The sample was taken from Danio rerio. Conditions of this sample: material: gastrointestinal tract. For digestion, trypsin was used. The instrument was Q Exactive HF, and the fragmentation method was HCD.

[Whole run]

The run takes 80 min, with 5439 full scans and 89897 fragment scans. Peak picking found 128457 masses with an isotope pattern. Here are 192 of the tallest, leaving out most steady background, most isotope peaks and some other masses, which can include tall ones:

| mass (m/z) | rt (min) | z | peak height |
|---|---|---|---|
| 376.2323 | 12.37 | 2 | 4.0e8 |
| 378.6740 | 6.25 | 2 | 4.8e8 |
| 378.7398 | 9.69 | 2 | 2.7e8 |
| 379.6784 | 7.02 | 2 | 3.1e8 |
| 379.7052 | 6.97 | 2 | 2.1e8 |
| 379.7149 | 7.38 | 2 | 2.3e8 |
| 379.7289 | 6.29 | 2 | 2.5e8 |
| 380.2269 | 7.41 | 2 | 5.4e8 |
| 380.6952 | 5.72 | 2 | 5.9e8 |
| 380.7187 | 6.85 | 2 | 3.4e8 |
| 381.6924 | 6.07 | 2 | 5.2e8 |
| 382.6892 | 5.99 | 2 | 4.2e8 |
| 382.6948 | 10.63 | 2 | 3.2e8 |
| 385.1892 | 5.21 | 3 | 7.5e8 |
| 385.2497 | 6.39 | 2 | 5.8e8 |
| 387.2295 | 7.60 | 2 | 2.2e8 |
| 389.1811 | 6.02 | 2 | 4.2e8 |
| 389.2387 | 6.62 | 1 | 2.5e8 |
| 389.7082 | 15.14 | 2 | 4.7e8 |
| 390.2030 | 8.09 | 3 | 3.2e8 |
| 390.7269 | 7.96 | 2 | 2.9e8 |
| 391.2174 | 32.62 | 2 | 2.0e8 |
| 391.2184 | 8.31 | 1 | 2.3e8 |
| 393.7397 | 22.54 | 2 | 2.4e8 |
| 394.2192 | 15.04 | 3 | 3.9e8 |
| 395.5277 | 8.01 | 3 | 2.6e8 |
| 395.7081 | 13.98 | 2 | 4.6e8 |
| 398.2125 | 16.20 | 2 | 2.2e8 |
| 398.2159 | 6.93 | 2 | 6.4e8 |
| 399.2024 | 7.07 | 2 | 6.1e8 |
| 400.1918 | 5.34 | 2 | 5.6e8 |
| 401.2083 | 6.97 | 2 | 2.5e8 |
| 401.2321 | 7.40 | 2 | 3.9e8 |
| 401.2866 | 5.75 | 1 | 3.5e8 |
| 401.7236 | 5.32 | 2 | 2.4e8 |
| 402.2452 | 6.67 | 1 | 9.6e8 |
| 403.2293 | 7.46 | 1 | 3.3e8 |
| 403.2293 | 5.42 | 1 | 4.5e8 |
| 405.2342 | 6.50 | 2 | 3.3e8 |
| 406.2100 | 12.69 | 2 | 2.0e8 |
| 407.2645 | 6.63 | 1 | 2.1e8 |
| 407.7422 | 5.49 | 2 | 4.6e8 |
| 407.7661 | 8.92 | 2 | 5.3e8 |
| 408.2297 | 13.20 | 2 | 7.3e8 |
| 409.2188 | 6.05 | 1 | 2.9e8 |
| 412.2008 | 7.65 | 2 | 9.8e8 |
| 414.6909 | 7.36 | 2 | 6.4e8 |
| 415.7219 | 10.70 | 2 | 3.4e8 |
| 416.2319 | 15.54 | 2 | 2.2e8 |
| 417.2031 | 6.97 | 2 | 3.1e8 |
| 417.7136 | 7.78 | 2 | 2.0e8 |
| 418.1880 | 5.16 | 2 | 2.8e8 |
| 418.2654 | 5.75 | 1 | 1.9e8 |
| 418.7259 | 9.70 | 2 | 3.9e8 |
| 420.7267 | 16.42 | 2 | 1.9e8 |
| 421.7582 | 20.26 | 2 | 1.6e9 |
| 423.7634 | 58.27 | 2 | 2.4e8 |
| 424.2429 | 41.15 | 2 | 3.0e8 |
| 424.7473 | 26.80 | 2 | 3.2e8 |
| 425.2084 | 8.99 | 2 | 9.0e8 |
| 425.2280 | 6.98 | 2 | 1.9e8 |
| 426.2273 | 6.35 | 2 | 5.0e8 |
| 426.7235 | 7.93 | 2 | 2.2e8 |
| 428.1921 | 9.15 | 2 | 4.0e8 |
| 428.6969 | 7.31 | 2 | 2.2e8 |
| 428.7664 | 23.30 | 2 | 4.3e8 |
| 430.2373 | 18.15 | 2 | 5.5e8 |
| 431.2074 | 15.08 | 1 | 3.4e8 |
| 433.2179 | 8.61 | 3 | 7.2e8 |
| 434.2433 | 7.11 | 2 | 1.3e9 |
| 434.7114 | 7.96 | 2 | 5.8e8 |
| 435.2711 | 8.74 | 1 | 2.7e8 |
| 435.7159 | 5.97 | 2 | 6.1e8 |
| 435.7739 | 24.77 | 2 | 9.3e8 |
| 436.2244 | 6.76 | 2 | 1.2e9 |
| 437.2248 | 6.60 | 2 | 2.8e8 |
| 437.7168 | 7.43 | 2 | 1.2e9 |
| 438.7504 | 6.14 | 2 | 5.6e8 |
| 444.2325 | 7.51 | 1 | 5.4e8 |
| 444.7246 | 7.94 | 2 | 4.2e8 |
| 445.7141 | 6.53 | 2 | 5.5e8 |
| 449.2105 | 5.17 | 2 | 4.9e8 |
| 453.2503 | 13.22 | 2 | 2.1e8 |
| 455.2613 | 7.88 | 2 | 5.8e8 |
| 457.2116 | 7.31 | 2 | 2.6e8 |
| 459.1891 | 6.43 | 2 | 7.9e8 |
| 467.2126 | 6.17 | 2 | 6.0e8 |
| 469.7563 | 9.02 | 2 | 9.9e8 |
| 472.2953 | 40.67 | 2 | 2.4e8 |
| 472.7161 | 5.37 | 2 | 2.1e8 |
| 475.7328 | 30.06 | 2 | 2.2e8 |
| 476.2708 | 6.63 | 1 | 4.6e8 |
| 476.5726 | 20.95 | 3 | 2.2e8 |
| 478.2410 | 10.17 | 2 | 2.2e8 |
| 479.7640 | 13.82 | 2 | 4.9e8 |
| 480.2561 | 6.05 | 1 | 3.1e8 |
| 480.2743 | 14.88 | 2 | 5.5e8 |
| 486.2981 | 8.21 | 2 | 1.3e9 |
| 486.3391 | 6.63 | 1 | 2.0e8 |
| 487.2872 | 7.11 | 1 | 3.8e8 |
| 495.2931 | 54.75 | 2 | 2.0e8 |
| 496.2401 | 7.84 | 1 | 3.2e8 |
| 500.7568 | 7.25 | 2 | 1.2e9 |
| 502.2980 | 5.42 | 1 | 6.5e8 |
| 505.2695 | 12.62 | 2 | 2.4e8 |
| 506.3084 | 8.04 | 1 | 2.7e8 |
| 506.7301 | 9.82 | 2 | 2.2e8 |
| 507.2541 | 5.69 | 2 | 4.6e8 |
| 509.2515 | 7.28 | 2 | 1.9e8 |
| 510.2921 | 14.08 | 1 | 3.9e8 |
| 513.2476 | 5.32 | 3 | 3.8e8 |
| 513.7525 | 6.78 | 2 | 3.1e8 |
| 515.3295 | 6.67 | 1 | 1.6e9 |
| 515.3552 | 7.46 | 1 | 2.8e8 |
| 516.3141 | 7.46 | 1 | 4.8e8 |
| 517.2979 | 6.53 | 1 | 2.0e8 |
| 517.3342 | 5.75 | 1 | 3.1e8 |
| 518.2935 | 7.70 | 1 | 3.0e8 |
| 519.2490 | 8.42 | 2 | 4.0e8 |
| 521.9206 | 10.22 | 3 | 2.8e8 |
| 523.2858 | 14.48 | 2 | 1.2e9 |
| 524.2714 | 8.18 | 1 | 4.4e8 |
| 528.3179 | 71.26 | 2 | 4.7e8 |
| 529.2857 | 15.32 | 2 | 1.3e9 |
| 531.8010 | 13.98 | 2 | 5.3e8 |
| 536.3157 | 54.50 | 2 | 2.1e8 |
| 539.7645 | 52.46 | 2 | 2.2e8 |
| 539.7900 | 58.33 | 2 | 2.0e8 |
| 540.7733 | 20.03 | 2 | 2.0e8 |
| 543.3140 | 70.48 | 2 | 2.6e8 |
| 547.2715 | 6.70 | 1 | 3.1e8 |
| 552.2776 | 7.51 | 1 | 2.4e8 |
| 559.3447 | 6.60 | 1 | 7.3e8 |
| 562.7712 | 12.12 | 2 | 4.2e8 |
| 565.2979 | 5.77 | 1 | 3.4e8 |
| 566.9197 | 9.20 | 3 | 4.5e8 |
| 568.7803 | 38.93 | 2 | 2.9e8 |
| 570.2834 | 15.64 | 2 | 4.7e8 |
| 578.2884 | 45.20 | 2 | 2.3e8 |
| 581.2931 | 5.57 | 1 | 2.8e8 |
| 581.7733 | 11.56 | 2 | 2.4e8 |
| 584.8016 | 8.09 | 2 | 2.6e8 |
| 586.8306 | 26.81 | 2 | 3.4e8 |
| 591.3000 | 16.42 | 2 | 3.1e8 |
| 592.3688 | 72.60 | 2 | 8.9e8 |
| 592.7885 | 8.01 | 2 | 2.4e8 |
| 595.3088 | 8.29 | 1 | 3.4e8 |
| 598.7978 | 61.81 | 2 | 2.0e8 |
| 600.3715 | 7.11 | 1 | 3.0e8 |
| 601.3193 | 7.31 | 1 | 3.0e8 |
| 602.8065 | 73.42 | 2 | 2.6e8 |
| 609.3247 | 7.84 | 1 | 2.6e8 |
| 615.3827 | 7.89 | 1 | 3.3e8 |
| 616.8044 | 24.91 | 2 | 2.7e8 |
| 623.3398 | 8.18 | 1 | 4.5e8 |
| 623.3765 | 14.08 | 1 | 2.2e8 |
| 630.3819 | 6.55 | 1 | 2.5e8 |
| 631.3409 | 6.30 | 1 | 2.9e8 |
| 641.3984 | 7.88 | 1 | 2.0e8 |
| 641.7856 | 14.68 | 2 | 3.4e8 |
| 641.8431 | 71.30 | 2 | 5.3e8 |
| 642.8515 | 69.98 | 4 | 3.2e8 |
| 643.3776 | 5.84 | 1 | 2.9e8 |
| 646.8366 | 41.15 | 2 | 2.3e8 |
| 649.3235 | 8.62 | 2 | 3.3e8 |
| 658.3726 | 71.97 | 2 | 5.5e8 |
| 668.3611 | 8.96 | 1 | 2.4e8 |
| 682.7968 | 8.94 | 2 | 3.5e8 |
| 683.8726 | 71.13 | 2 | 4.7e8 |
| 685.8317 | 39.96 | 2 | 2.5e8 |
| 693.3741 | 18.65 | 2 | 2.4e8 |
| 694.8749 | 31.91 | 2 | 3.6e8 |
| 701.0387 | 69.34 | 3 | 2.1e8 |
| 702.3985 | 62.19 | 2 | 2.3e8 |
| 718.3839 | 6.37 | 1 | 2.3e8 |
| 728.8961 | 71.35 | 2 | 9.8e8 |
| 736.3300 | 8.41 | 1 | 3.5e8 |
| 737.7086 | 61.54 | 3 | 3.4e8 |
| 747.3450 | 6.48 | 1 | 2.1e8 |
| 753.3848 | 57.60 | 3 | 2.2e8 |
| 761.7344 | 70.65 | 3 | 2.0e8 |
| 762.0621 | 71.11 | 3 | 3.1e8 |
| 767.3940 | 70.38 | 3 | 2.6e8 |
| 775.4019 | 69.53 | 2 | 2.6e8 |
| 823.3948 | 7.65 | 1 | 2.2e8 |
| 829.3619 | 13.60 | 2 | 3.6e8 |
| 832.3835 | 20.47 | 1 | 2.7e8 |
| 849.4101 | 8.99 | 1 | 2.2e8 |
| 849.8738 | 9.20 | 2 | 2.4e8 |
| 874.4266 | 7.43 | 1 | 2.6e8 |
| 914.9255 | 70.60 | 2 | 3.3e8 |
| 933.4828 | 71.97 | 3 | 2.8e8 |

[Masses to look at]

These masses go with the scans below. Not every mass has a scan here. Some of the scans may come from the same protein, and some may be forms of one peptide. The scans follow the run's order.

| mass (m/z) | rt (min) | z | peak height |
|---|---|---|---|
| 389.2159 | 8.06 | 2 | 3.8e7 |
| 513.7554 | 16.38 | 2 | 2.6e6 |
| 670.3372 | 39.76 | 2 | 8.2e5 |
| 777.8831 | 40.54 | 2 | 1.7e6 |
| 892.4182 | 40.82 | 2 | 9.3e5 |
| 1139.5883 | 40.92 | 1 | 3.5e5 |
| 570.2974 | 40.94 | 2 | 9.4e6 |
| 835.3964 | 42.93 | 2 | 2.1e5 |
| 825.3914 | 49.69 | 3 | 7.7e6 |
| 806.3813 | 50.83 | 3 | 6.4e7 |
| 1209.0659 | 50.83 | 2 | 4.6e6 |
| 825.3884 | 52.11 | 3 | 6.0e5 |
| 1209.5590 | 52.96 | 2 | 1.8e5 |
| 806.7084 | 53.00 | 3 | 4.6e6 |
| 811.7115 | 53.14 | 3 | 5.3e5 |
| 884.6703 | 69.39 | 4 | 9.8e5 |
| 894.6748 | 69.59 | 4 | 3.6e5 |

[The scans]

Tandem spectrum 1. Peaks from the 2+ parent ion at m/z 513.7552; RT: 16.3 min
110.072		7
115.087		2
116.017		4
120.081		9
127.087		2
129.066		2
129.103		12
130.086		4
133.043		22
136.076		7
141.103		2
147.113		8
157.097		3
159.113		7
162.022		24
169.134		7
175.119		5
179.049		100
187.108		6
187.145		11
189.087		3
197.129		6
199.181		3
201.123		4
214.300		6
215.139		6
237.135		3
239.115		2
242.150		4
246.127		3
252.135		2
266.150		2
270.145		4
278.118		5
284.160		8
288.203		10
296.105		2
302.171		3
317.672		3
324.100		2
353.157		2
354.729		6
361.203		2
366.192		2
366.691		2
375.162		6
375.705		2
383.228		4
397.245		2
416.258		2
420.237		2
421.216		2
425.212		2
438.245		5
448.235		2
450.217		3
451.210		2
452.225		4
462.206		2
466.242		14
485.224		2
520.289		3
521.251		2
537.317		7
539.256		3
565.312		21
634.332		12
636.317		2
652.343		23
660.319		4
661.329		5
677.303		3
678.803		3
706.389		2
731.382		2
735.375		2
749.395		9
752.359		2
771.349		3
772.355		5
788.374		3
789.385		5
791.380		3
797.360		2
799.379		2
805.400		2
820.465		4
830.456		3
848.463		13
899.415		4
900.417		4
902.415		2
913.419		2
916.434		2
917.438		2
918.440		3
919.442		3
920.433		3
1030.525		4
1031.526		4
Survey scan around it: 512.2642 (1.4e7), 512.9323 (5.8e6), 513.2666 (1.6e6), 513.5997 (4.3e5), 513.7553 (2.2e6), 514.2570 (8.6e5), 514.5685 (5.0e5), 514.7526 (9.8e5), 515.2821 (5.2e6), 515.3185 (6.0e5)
Fragment annotation:
179.049	y1
278.118	y2
462.206	y4
799.379	y7
913.419	y8
466.242	b4
565.312	b5
652.343	b6
749.395	b7
848.463	b8
448.235	b4-H2O
634.332	b6-H2O
317.672	b6-H2O++
731.382	b7-H2O
366.192	b7-H2O++
366.691	b7-NH3++
830.456	b8-H2O
438.245	a4
537.317	a5
820.465	a8
266.150	VSP-H2O internal
284.160	VSP internal
353.157	NTH internal
383.228	VSPV internal
425.212	THVS internal
452.225	NTHV internal
110.072	imm. H
133.043	imm. C(cam)
Putative IDs:
1) INTHVSPVC(cam) (prob. 99%)
Source protein: chymotrypsin (ctrb.1, Q7SX97)

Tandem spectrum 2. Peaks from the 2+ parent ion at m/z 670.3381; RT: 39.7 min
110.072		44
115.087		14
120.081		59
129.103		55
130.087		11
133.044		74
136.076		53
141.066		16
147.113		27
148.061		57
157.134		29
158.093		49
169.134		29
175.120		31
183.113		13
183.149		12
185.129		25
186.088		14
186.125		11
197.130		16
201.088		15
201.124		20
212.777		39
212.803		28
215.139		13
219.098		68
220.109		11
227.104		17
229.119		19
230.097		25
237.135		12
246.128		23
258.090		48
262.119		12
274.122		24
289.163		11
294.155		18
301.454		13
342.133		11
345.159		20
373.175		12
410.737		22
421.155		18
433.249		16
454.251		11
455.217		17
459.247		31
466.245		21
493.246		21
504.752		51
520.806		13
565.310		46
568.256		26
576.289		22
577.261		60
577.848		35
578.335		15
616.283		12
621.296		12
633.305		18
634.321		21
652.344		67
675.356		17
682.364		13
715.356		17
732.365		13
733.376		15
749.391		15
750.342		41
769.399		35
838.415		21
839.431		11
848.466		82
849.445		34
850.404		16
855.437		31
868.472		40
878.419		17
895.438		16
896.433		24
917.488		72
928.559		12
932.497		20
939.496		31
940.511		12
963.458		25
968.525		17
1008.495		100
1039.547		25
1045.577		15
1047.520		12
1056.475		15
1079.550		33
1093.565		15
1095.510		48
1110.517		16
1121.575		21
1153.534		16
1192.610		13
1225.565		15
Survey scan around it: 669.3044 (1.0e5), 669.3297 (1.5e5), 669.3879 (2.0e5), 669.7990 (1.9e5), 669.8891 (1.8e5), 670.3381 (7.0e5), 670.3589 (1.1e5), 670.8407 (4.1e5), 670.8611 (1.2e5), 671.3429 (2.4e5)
Against scan 1, the neutral mass is about 313.17 Da heavier. Recurring here: that scan's b4, b5, b6, b7 and b8.
Fragment annotation:
148.061	y1
219.098	y2
466.245	b4
565.310	b5
652.344	b6
749.391	b7
848.466	b8
1008.495	b9
504.752	b9++
1121.575	b10
1192.610	b11
201.088	y2-H2O
634.321	b6-H2O
732.365	b7-NH3
345.159	C(cam)LA internal
110.072	imm. H
133.044	imm. C(cam)
Putative IDs:
1) INTHVSPVC(cam)LAE (prob. 98%)
Source protein: chymotrypsin (ctrb.1, Q7SX97)

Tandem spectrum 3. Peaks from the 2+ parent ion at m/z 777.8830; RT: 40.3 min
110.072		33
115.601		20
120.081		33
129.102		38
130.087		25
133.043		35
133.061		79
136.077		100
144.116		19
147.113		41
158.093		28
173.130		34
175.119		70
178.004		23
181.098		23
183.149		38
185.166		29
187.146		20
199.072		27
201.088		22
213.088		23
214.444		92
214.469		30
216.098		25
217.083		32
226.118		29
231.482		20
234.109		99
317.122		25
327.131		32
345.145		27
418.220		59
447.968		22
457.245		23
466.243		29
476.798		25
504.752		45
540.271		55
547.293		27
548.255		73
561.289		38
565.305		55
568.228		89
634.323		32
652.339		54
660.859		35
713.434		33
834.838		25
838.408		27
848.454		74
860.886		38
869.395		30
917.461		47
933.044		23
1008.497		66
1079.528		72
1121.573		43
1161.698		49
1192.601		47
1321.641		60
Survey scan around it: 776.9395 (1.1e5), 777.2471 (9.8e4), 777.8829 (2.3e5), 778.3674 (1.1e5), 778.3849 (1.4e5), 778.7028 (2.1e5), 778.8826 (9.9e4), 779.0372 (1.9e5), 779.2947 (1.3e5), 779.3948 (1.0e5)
Compared with scan 2, this peptide measures about 215.09 Da heavier. Shared peaks include scan 2's b4, b5, b6, b8, b9, b9++, b10 and b11.
Fragment annotation:
133.061	y1
234.109	y2
466.243	b4
565.305	b5
652.339	b6
848.454	b8
1008.497	b9
504.752	b9++
1121.573	b10
561.289	b10++
1192.601	b11
1321.641	b12
216.098	y2-H2O
217.083	y2-NH3
345.145	y3-H2O
547.293	b5-H2O
634.323	b6-H2O
110.072	imm. H
133.043	imm. C(cam)
Putative IDs:
1) INTHVSPVC(cam)LAETN (prob. 99%)
Source protein: chymotrypsin (ctrb.1, Q7SX97)

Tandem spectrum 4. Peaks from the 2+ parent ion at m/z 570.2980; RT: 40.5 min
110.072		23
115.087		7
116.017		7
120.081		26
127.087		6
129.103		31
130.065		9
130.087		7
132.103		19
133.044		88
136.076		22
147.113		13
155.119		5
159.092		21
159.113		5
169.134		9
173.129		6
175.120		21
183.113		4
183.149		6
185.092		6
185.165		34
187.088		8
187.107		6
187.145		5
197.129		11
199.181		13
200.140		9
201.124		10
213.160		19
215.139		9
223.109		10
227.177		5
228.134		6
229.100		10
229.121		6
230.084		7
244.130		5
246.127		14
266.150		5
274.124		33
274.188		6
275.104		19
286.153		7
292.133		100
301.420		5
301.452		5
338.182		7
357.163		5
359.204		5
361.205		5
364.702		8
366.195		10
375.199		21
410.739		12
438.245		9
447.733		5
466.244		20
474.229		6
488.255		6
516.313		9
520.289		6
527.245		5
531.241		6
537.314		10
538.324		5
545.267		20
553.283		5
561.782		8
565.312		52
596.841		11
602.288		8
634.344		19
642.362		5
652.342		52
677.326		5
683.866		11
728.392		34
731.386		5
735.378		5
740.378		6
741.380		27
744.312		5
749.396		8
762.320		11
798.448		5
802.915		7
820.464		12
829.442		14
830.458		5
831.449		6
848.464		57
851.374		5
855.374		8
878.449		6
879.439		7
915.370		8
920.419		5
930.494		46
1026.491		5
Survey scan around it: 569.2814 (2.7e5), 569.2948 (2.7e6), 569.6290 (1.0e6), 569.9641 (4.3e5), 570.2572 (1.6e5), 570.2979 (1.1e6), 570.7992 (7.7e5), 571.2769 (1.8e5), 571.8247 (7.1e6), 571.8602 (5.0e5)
Against scan 1, the neutral mass is about 113.09 Da heavier. Recurring here: that scan's b4, b5, b6, b7 and b8. Moved by the same mass: scan 1's y1 to 292.133 (y2 here).
Fragment annotation:
132.103	y1
292.133	y2
488.255	y4
228.134	b2
466.244	b4
565.312	b5
652.342	b6
749.396	b7
375.199	b7++
848.464	b8
274.124	y2-H2O
447.733	y8-H2O++
731.386	b7-H2O
366.195	b7-H2O++
830.458	b8-H2O
200.140	a2
438.245	a4
537.314	a5
820.464	a8
561.782	p-NH3++
338.182	THV internal
110.072	imm. H
133.044	imm. C(cam)
Putative IDs:
1) INTHVSPVC(cam)L (prob. 99%)
Source protein: chymotrypsin (ctrb.1, Q7SX97)

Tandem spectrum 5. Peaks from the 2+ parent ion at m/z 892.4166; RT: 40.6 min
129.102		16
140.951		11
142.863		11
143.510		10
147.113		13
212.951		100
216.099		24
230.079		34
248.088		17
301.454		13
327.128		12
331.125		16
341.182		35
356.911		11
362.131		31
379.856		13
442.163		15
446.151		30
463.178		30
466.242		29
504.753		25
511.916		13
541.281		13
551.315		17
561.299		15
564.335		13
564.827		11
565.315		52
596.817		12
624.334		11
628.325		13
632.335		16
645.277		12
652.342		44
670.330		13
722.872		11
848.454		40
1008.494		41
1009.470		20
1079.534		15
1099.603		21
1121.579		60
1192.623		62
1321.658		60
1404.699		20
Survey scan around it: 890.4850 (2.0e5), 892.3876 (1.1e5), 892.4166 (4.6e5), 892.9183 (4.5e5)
Against scan 3, this peptide measures about 229.07 Da heavier. Shared peaks include that scan's b5, b6, b9, b9++, b10, b10++, b11 and b12. Shifted by that mass: that scan's y1 to 362.131 (y3 here), y2 to 463.178 (y4 here).
Fragment annotation:
248.088	y2
362.131	y3
463.178	y4
466.242	b4
565.315	b5
652.342	b6
1008.494	b9
504.753	b9++
1121.579	b10
561.299	b10++
1192.623	b11
596.817	b11++
1321.658	b12
230.079	y2-H2O
446.151	y4-NH3
1404.699	b13-H2O
216.099	NT internal
331.125	TND internal
541.281	PVC(cam)LA internal
Putative IDs:
1) INTHVSPVC(cam)LAETNDN (prob. 99%)
Source protein: chymotrypsin (ctrb.1, Q7SX97)

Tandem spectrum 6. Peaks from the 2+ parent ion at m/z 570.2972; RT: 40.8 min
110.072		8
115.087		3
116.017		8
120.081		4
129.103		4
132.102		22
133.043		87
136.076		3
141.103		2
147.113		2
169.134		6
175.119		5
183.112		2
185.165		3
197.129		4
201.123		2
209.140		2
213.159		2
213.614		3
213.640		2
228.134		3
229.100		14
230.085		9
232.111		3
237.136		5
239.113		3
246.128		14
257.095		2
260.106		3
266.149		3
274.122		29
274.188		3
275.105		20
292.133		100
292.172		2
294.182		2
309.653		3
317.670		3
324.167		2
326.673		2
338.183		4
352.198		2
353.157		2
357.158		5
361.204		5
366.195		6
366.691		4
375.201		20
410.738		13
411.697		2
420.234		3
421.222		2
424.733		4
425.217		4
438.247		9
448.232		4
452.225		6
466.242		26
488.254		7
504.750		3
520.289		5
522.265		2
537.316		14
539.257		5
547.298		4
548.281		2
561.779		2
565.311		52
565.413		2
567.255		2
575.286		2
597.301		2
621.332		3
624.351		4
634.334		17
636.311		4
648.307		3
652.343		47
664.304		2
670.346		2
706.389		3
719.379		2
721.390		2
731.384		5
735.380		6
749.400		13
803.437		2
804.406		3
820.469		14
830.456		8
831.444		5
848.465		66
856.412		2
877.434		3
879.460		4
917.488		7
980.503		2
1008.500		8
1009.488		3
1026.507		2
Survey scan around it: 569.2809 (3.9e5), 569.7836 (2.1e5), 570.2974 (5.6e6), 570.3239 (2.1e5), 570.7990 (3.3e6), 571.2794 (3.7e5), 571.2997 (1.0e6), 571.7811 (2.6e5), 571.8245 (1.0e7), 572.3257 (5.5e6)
Same precursor as scan 4 and at about the same time. Shared peaks include that scan's b5, b6, b7, b7++, b8, y1, y2 and y4.
Fragment annotation:
132.102	y1
292.133	y2
488.254	y4
575.286	y5
1026.507	y9
228.134	b2
466.242	b4
565.311	b5
652.343	b6
326.673	b6++
749.400	b7
375.201	b7++
848.465	b8
424.733	b8++
1008.500	b9
504.750	b9++
274.122	y2-H2O
1009.488	y9-NH3
448.232	b4-H2O
547.298	b5-H2O
548.281	b5-NH3
634.334	b6-H2O
317.670	b6-H2O++
731.384	b7-H2O
366.195	b7-H2O++
366.691	b7-NH3++
830.456	b8-H2O
831.444	b8-NH3
438.247	a4
537.316	a5
624.351	a6
820.469	a8
980.503	a9
169.134	PV-CO internal
197.129	PV internal
209.140	HV-CO internal
232.111	VC(cam)-CO internal
237.136	HV internal
239.113	TH internal
260.106	VC(cam) internal
324.167	HVS internal
338.183	THV internal
353.157	NTH internal
357.158	PVC(cam) internal
421.222	HVSP internal
425.217	THVS internal
452.225	NTHV internal
110.072	imm. H
133.043	imm. C(cam)
Putative IDs:
1) INTHVSPVC(cam)L (prob. 99%)
Source protein: chymotrypsin (ctrb.1, Q7SX97)

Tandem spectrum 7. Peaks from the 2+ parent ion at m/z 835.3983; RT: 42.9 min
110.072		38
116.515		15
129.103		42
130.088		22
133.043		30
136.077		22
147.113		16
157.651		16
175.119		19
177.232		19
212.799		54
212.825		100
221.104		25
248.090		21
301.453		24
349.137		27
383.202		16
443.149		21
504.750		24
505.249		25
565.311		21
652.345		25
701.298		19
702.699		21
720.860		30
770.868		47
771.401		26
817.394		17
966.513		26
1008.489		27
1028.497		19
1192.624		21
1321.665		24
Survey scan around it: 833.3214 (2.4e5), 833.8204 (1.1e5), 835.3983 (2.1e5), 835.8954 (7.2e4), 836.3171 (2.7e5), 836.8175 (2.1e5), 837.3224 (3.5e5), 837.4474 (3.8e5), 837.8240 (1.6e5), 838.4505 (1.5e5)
Against scan 5, the neutral mass is about 114.04 Da lighter. Recurring here: scan 5's b5, b6, b9, b9++, b11 and b12. Shifted by that mass: scan 5's y3 to 248.090 (y2 here), y4 to 349.137 (y3 here).
Fragment annotation:
248.090	y2
349.137	y3
565.311	b5
652.345	b6
1008.489	b9
504.750	b9++
1192.624	b11
1321.665	b12
110.072	imm. H
133.043	imm. C(cam)
505.249	b9++ 13C
Putative IDs:
1) INTHVSPVC(cam)LAETND (prob. 90%)
Source protein: chymotrypsin (ctrb.1, Q7SX97)

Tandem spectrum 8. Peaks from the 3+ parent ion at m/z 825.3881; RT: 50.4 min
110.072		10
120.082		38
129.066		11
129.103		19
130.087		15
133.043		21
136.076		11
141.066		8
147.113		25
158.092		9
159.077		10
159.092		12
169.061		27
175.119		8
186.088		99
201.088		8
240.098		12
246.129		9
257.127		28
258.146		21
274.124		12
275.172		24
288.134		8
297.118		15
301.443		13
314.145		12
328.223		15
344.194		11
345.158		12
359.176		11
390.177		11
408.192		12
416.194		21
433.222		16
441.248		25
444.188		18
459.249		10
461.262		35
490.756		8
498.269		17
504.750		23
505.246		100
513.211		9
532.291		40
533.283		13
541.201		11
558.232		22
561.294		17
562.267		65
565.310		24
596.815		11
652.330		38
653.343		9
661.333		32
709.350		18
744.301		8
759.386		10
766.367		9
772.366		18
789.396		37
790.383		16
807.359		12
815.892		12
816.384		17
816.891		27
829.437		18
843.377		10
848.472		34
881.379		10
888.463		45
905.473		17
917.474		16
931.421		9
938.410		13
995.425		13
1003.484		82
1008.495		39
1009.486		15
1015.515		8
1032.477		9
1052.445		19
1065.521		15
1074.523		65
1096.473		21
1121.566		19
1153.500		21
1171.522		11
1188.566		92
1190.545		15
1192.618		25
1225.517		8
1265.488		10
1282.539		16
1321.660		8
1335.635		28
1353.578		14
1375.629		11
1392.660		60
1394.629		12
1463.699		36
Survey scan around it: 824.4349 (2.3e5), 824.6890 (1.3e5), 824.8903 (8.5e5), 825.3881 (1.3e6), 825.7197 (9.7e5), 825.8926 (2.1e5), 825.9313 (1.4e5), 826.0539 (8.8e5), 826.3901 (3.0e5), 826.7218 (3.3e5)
Compared with scan 5, this peptide measures about 690.32 Da heavier. Shared peaks include scan 5's b5, b9, b9++, b10, b10++, b11, b11++ and b12. Shifted by that mass: scan 5's y2 to 938.410 (y8 here), y3 to 1052.445 (y9 here), y4 to 1153.500 (y10 here).
Fragment annotation:
147.113	y1
408.192	y4
505.246	y5
766.367	y7
938.410	y8
1052.445	y9
1153.500	y10
1282.539	y11
1353.578	y12
565.310	b5
848.472	b8
1008.495	b9
504.750	b9++
1121.566	b10
561.294	b10++
1192.618	b11
596.815	b11++
1321.660	b12
661.333	b12++
129.103	y1-H2O
130.087	y1-NH3
344.194	y4-CH4SO
441.248	y5-CH4SO
345.158	C(cam)LA internal
416.194	NFPG internal
110.072	imm. H
120.082	imm. F
133.043	imm. C(cam)
Putative IDs:
1) INTHVSPVC(cam)LAETND(cam)NFPGGM(ox)K (prob. 65%)
2) INTHVSPVC(cam)LAETND(cam)NFP(ox)GGMK (prob. 10%)
3) none of these (prob. 25%)
The site of the modification is ambiguous.
Source protein: chymotrypsin (ctrb.1, Q7SX97), if the peptide is right

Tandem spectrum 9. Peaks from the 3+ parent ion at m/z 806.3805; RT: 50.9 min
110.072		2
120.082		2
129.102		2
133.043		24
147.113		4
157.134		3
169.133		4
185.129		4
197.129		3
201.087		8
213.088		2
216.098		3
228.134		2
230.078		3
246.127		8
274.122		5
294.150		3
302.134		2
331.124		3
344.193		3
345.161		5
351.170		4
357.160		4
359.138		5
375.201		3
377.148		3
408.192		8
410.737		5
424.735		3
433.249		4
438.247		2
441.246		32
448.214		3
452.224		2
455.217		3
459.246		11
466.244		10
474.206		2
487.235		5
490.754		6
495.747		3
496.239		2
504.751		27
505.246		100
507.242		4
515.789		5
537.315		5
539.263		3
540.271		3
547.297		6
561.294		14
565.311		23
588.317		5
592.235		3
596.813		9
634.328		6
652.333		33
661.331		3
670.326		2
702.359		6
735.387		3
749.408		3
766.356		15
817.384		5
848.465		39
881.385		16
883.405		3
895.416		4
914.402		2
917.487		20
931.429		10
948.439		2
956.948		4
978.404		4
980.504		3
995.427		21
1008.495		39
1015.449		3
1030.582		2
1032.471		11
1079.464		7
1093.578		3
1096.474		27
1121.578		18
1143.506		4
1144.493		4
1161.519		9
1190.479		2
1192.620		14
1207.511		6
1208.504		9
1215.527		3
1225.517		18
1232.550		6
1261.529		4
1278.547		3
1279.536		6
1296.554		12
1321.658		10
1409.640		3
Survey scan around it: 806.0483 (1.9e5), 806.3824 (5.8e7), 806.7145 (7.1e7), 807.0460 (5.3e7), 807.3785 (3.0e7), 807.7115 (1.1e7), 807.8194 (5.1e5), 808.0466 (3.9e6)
Against scan 5, the neutral mass is about 633.30 Da heavier. The peaks in common include scan 5's b5, b9, b9++, b10, b10++, b11, b11++ and b12. Moved by the same mass: that scan's y2 to 881.385 (y8 here), y3 to 995.427 (y9 here), y4 to 1096.474 (y10 here).
Fragment annotation:
147.113	y1
294.150	y2
351.170	y3
408.192	y4
505.246	y5
766.356	y7
881.385	y8
995.427	y9
1096.474	y10
1225.517	y11
1296.554	y12
1409.640	y13
228.134	b2
466.244	b4
565.311	b5
375.201	b7++
848.465	b8
424.735	b8++
1008.495	b9
504.751	b9++
1121.578	b10
561.294	b10++
1192.620	b11
596.813	b11++
1321.658	b12
661.331	b12++
956.948	b17++
129.102	y1-H2O
344.193	y4-CH4SO
441.246	y5-CH4SO
588.317	y6-CH4SO
702.359	y7-CH4SO
931.429	y9-CH4SO
978.404	y9-NH3
1032.471	y10-CH4SO
1161.519	y11-CH4SO
1207.511	y11-H2O
1232.550	y12-CH4SO
1278.547	y12-H2O
1279.536	y12-NH3
547.297	b5-H2O
634.328	b6-H2O
495.747	b9-H2O++
496.239	b9-NH3++
817.384	b15-H2O++
948.439	b17-NH3++
438.247	a4
537.315	a5
980.504	a9
1093.578	a10
157.134	LA-CO internal
169.133	PV-CO internal
185.129	LA internal
197.129	PV internal
201.087	AE internal
216.098	NT internal
230.078	ND internal
246.127	C(cam)L-CO internal
274.122	C(cam)L internal
302.134	AET internal
331.124	TND internal
345.161	C(cam)LA internal
357.160	PVC(cam) internal
359.138	PGGM(ox) internal
377.148	DNF internal
452.224	NTHV internal
474.206	C(cam)LAE internal
670.326	PVC(cam)LAE internal
110.072	imm. H
120.082	imm. F
133.043	imm. C(cam)
Putative IDs:
1) INTHVSPVC(cam)LAETNDNFPGGM(ox)K (prob. 99%)
Source protein: chymotrypsin (ctrb.1, Q7SX97)

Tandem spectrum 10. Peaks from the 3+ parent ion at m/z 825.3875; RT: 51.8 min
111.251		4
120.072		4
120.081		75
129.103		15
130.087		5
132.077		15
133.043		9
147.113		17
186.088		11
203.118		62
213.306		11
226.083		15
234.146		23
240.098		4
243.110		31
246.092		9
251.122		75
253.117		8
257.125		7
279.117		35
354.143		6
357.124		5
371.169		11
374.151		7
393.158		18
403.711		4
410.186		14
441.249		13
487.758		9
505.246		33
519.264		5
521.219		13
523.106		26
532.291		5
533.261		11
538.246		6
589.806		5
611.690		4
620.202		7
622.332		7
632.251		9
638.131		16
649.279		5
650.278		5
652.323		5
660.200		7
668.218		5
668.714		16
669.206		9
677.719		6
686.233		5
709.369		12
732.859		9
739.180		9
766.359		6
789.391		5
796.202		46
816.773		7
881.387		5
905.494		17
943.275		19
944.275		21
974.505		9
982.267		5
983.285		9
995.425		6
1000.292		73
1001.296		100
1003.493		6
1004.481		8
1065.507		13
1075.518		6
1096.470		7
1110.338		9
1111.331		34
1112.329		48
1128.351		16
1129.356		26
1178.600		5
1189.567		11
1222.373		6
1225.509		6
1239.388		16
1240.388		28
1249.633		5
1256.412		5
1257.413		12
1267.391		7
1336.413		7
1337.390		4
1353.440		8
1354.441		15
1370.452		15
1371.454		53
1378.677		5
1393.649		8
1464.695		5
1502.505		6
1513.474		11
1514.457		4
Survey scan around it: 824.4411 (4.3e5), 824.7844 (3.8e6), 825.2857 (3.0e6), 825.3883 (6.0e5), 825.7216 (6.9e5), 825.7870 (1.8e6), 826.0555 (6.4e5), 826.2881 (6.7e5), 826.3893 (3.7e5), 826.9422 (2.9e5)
Relative to scan 9, this peptide measures about 57.02 Da heavier. Shared peaks include scan 9's y1, y5, y7, y8, y9, y10 and y11. Moved by the same mass, divided by the ion's charge: scan 9's b5 to 622.332, b7++ to 403.711, b8 to 905.494, b9 to 1065.507, b9++ to 533.261.
Fragment annotation:
147.113	y1
505.246	y5
652.323	y6
766.359	y7
881.387	y8
995.425	y9
1096.470	y10
1225.509	y11
622.332	b5
709.369	b6
403.711	b7++
905.494	b8
1065.507	b9
533.261	b9++
1178.600	b10
589.806	b10++
1249.633	b11
1378.677	b12
129.103	y1-H2O
130.087	y1-NH3
441.249	y5-CH4SO
789.391	b7-NH3
120.081	imm. F
133.043	imm. C(cam)
Putative IDs:
1) INTH(cam)VSPVC(cam)LAETNDNFPGGM(ox)K (prob. 65%)
2) none of these (prob. 35%)
Source protein: chymotrypsin (ctrb.1, Q7SX97), if the peptide is right

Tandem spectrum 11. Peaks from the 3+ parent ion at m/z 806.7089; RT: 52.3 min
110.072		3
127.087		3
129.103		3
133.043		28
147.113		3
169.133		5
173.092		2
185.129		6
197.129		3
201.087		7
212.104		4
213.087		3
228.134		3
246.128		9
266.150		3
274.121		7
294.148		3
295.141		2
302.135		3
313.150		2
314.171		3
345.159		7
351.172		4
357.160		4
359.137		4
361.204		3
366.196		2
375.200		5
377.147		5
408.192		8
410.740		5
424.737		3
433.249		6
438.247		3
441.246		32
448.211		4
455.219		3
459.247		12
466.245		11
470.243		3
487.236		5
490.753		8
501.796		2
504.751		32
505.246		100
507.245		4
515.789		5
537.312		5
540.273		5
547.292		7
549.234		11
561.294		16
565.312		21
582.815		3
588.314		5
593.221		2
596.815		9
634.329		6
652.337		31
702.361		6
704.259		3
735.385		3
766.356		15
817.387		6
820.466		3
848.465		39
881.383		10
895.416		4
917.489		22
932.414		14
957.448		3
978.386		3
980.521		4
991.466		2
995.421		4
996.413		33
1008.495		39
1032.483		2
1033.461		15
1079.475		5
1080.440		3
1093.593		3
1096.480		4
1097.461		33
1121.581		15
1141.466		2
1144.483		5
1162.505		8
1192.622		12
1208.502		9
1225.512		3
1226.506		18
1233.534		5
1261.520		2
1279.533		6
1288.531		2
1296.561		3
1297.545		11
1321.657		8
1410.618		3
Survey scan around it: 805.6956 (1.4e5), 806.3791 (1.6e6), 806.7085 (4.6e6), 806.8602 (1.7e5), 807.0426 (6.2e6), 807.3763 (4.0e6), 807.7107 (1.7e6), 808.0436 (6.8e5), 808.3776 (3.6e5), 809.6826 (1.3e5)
Against scan 9, the neutral mass is about 0.99 Da heavier. Recurring here: that scan's b12, y1, y2, y3, y4, y5, y7 and y8. Moved by the same mass, divided by the ion's charge: that scan's b17++ to 957.448, y9 to 996.413, y10 to 1097.461, y11 to 1226.506, y12 to 1297.545.
Fragment annotation:
147.113	y1
294.148	y2
351.172	y3
408.192	y4
505.246	y5
766.356	y7
881.383	y8
996.413	y9
1097.461	y10
549.234	y10++
1226.506	y11
1297.545	y12
1410.618	y13
228.134	b2
466.245	b4
565.312	b5
652.337	b6
375.200	b7++
848.465	b8
424.737	b8++
1008.495	b9
504.751	b9++
1121.581	b10
561.294	b10++
1192.622	b11
596.815	b11++
1321.657	b12
957.448	b17++
129.103	y1-H2O
441.246	y5-CH4SO
588.314	y6-CH4SO
702.361	y7-CH4SO
817.387	y8-CH4SO
932.414	y9-CH4SO
1033.461	y10-CH4SO
1080.440	y10-NH3
1162.505	y11-CH4SO
1208.502	y11-H2O
1233.534	y12-CH4SO
1279.533	y12-H2O
547.292	b5-H2O
634.329	b6-H2O
366.196	b7-H2O++
991.466	b9-NH3
438.247	a4
537.312	a5
820.466	a8
1093.593	a10
169.133	PV-CO internal
173.092	AE-CO internal
185.129	LA internal
197.129	PV internal
201.087	AE internal
212.104	PGG internal
246.128	C(cam)L-CO internal
274.121	C(cam)L internal
302.135	AET internal
314.171	LAE internal
345.159	C(cam)LA internal
357.160	PVC(cam) internal
359.137	PGGM(ox) internal
377.147	DNF internal
470.243	PVC(cam)L internal
110.072	imm. H
133.043	imm. C(cam)
Putative IDs:
1) INTHVSPVC(cam)LAETN(deam)DNFPGGM(ox)K (prob. 98%)
Source protein: chymotrypsin (ctrb.1, Q7SX97)

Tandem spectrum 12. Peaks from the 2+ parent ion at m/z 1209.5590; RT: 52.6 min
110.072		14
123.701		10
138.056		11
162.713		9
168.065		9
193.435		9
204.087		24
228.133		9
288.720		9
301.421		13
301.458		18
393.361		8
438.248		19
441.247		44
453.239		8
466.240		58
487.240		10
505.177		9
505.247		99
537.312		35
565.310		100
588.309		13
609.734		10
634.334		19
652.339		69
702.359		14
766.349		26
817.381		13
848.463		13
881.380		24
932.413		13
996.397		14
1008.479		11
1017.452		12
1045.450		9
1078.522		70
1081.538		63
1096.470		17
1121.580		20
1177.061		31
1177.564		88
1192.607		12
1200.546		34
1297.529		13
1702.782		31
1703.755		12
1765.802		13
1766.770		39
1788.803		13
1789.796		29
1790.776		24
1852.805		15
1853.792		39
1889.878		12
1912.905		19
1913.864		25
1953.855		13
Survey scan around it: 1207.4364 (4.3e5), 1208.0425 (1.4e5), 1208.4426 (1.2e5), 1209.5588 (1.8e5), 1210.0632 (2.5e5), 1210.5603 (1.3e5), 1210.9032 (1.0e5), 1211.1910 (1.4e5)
The same neutral mass as scan 11, at another charge and at about the same time. A modification may sit on another residue here, which would move the fragments between the two sites. Recurring here: that scan's b9, b10, b11, y5, y7, y8, y9 and y12.
Fragment annotation:
505.247	y5
766.349	y7
881.380	y8
996.397	y9
1297.529	y12
1853.792	y17
1045.450	y19++
228.133	b2
466.240	b4
565.310	b5
652.339	b6
848.463	b8
1008.479	b9
1121.580	b10
1192.607	b11
1766.770	b16
1913.864	b17
634.334	b6-H2O
537.312	a5
1200.546	p-H2O++
110.072	imm. H
Putative IDs:
1) INTHVSPVC(cam)LAETN(deam)DNFP(ox)GGMK (prob. 55%)
2) INTHVSPVC(cam)LAETN(deam)DNFPGGM(ox)K (prob. 40%)
The site of the modification is ambiguous.
Source protein: chymotrypsin (ctrb.1, Q7SX97)

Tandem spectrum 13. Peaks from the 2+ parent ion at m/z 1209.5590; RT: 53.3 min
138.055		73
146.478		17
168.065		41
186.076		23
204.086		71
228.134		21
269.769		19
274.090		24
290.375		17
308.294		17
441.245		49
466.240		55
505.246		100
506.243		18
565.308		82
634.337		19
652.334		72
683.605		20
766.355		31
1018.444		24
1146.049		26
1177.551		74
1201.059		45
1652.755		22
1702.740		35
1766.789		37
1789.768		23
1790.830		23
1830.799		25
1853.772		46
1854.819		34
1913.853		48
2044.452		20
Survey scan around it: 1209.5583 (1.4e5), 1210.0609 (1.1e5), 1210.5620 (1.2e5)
The same neutral mass as scan 11, at another charge. A modification may sit on another residue here, which would move the fragments between the two sites. Shared peaks include scan 11's b2, b4, b5, b6, y5 and y7.
Fragment annotation:
505.246	y5
766.355	y7
1853.772	y17
228.134	b2
466.240	b4
565.308	b5
652.334	b6
1652.755	b15
1766.789	b16
1913.853	b17
634.337	b6-H2O
1201.059	p-NH3++
Putative IDs:
1) INTHVSPVC(cam)LAETN(deam)DNFP(ox)GGMK (prob. 50%)
2) INTHVSPVC(cam)LAETN(deam)DNFPGGM(ox)K (prob. 30%)
3) none of these (prob. 20%)
The site of the modification is ambiguous.
Source protein: chymotrypsin (ctrb.1, Q7SX97), if the peptide is right

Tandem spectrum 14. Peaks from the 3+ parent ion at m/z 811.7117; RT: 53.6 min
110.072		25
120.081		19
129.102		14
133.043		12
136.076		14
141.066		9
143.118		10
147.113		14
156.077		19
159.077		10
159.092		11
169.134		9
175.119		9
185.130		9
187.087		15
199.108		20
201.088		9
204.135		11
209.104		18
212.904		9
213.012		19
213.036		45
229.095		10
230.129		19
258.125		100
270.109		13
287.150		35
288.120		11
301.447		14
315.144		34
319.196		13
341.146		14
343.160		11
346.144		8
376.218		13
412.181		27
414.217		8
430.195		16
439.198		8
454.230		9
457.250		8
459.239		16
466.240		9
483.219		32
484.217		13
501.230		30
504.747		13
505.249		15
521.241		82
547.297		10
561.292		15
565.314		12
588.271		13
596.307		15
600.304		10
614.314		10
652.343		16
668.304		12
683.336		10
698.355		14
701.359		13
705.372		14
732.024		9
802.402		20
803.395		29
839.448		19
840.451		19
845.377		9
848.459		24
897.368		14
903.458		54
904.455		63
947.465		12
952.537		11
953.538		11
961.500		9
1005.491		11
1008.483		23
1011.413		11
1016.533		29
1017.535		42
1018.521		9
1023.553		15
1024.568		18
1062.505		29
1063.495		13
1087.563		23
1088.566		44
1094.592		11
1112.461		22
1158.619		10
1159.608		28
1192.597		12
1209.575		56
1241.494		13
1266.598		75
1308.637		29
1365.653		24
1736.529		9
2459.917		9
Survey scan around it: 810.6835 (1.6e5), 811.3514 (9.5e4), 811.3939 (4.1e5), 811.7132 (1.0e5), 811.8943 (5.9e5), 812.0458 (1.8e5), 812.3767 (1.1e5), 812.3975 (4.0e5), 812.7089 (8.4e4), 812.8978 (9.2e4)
Relative to scan 9, this peptide measures about 15.99 Da heavier. Shared peaks include that scan's b4, b5, b8, b9, b9++, b10++, b11 and y1. Moved by the same mass: scan 9's y5 to 521.241, y8 to 897.368, y9 to 1011.413, y10 to 1112.461, y11 to 1241.494.
Fragment annotation:
147.113	y1
521.241	y5
668.304	y6
897.368	y8
1011.413	y9
1112.461	y10
1241.494	y11
466.240	b4
565.314	b5
652.343	b6
848.459	b8
1008.483	b9
504.747	b9++
561.292	b10++
1192.597	b11
1005.491	b18++
1062.505	b20++
129.102	y1-H2O
547.297	b5-H2O
110.072	imm. H
120.081	imm. F
133.043	imm. C(cam)
505.249	b9++ 13C
Putative IDs:
1) INTHVSPVC(cam)LAETNDNFPGGM(diox)K (prob. 85%)
2) none of these (prob. 15%)
Source protein: chymotrypsin (ctrb.1, Q7SX97)

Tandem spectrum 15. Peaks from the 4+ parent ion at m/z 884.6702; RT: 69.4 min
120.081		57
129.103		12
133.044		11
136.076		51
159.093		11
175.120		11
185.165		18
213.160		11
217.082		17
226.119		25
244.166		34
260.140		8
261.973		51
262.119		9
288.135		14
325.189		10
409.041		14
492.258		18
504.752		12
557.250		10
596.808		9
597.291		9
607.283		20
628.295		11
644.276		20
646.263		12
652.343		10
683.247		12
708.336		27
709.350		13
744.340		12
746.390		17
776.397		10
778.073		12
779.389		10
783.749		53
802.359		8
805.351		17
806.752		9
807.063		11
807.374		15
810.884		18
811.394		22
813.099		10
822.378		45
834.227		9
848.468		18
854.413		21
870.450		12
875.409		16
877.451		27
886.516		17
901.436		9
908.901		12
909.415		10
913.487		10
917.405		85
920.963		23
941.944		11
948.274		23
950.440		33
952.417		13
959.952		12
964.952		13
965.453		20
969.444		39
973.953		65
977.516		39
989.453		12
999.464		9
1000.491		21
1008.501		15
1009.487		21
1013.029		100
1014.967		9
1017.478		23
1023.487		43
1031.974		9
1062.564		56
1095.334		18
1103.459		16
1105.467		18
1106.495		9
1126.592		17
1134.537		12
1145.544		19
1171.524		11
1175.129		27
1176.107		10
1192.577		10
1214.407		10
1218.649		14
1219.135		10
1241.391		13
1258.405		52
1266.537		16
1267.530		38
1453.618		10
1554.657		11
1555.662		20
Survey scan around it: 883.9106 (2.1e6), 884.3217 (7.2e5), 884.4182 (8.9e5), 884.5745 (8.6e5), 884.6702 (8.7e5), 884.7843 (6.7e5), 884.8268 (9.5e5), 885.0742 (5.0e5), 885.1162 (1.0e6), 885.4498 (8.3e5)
Fragment annotation:
175.120	y1
776.397	y7
877.451	y8
805.351	y22+++
652.343	b6
848.468	b8
1008.501	b9
504.752	b9++
596.808	b11++
120.081	imm. F
133.044	imm. C(cam)
159.093	imm. W
Putative IDs:
1) INTHVSPVC(cam)LAETNDNFPGGM(ox)KC(cam)VTSGWGLTR with an M+1 precursor (prob. 25%)
2) INTHVSPVC(cam)LAETNDNFP(ox)GGMKC(cam)VTSGWGLTR with an M+1 precursor (prob. 20%)
3) none of these (prob. 55%)
The site of the modification is ambiguous.
Source protein: chymotrypsin (ctrb.1, Q7SX97), if the peptide is right

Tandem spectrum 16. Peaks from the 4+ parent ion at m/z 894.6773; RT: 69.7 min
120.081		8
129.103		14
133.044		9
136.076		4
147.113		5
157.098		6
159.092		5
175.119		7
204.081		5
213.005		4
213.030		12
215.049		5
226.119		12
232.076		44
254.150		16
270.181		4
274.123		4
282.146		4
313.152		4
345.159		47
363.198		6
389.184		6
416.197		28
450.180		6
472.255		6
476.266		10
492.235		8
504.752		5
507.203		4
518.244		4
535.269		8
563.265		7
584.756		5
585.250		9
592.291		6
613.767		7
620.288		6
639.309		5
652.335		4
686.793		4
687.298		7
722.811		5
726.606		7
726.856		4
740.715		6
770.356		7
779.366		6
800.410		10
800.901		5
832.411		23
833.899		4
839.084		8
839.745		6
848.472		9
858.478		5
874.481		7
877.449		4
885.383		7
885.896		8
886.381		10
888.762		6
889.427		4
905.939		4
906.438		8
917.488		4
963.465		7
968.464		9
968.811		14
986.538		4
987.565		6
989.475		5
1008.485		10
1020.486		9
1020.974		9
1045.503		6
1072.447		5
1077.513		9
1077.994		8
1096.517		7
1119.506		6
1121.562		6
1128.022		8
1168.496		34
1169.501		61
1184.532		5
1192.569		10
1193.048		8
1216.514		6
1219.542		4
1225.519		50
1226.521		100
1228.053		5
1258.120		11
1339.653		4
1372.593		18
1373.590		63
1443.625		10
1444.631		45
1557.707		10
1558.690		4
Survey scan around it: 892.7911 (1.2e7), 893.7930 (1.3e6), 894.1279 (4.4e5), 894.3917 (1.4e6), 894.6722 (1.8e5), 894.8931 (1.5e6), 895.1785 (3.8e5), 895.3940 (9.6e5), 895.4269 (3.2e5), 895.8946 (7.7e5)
Fragment annotation:
175.119	y1
877.449	y8
726.856	y12++
832.411	y15++
905.939	y16++
1020.486	y18++
1077.513	y19++
1228.053	y22++
652.335	b6
848.472	b8
1008.485	b9
504.752	b9++
1121.562	b10
1128.022	b21++
1119.506	y10-NH3
1219.542	y22-NH3++
1192.569	p+++
120.081	imm. F
133.044	imm. C(cam)
159.092	imm. W
906.438	y16++ 13C
Putative IDs:
1) INTHVSPVC(cam)LAETNDNFPGGMK(cam)C(cam)VTSGWGLTR (prob. 30%)
2) INTHVSPVC(cam)LAETNDNFPGGM(cam)KC(cam)VTSGWGLTR (prob. 5%)
3) none of these (prob. 65%)
The site of the modification is ambiguous.
Source protein: chymotrypsin (ctrb.1, Q7SX97), if the peptide is right

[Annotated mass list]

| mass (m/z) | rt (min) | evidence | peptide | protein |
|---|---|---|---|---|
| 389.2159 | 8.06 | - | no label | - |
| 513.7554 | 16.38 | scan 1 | INTHVSPVC(cam) | ctrb.1 |
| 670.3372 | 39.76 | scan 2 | INTHVSPVC(cam)LAE | ctrb.1 |
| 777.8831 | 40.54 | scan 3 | INTHVSPVC(cam)LAETN | ctrb.1 |
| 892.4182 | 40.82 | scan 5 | INTHVSPVC(cam)LAETNDN | ctrb.1 |
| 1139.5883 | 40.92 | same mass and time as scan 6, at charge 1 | INTHVSPVC(cam)L | ctrb.1 |
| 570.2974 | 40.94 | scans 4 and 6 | INTHVSPVC(cam)L | ctrb.1 |
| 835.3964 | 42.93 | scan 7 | INTHVSPVC(cam)LAETND | ctrb.1 |
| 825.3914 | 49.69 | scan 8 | INTHVSPVC(cam)LAETND(cam)NFPGGM(ox)K (uncertain) | ctrb.1, if the peptide is right |
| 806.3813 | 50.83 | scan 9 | INTHVSPVC(cam)LAETNDNFPGGM(ox)K | ctrb.1 |
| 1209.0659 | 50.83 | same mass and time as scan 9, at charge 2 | INTHVSPVC(cam)LAETNDNFPGGM(ox)K | ctrb.1 |
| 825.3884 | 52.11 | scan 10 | INTH(cam)VSPVC(cam)LAETNDNFPGGM(ox)K (uncertain) | ctrb.1, if the peptide is right |
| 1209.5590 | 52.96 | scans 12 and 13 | INTHVSPVC(cam)LAETN(deam)DNFP(ox)GGMK (site uncertain) | ctrb.1 |
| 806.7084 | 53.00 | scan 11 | INTHVSPVC(cam)LAETN(deam)DNFPGGM(ox)K | ctrb.1 |
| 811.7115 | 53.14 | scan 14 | INTHVSPVC(cam)LAETNDNFPGGM(diox)K | ctrb.1 |
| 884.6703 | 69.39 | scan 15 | INTHVSPVC(cam)LAETNDNFPGGM(ox)KC(cam)VTSGWGLTR with an M+1 precursor (only a guess) | ctrb.1, if the peptide is right |
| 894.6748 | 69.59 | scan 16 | INTHVSPVC(cam)LAETNDNFPGGMK(cam)C(cam)VTSGWGLTR (only a guess) | ctrb.1, if the peptide is right |

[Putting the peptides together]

- Scans 1, 2, 3, 4, 5, 6, 7, 9, 11, 12 and 14: 7 peptides of chymotrypsin (ctrb.1, Q7SX97). These scans cover residues 132-153 of its 263 residues. Scans 8, 10, 13, 15 and 16 may belong here too.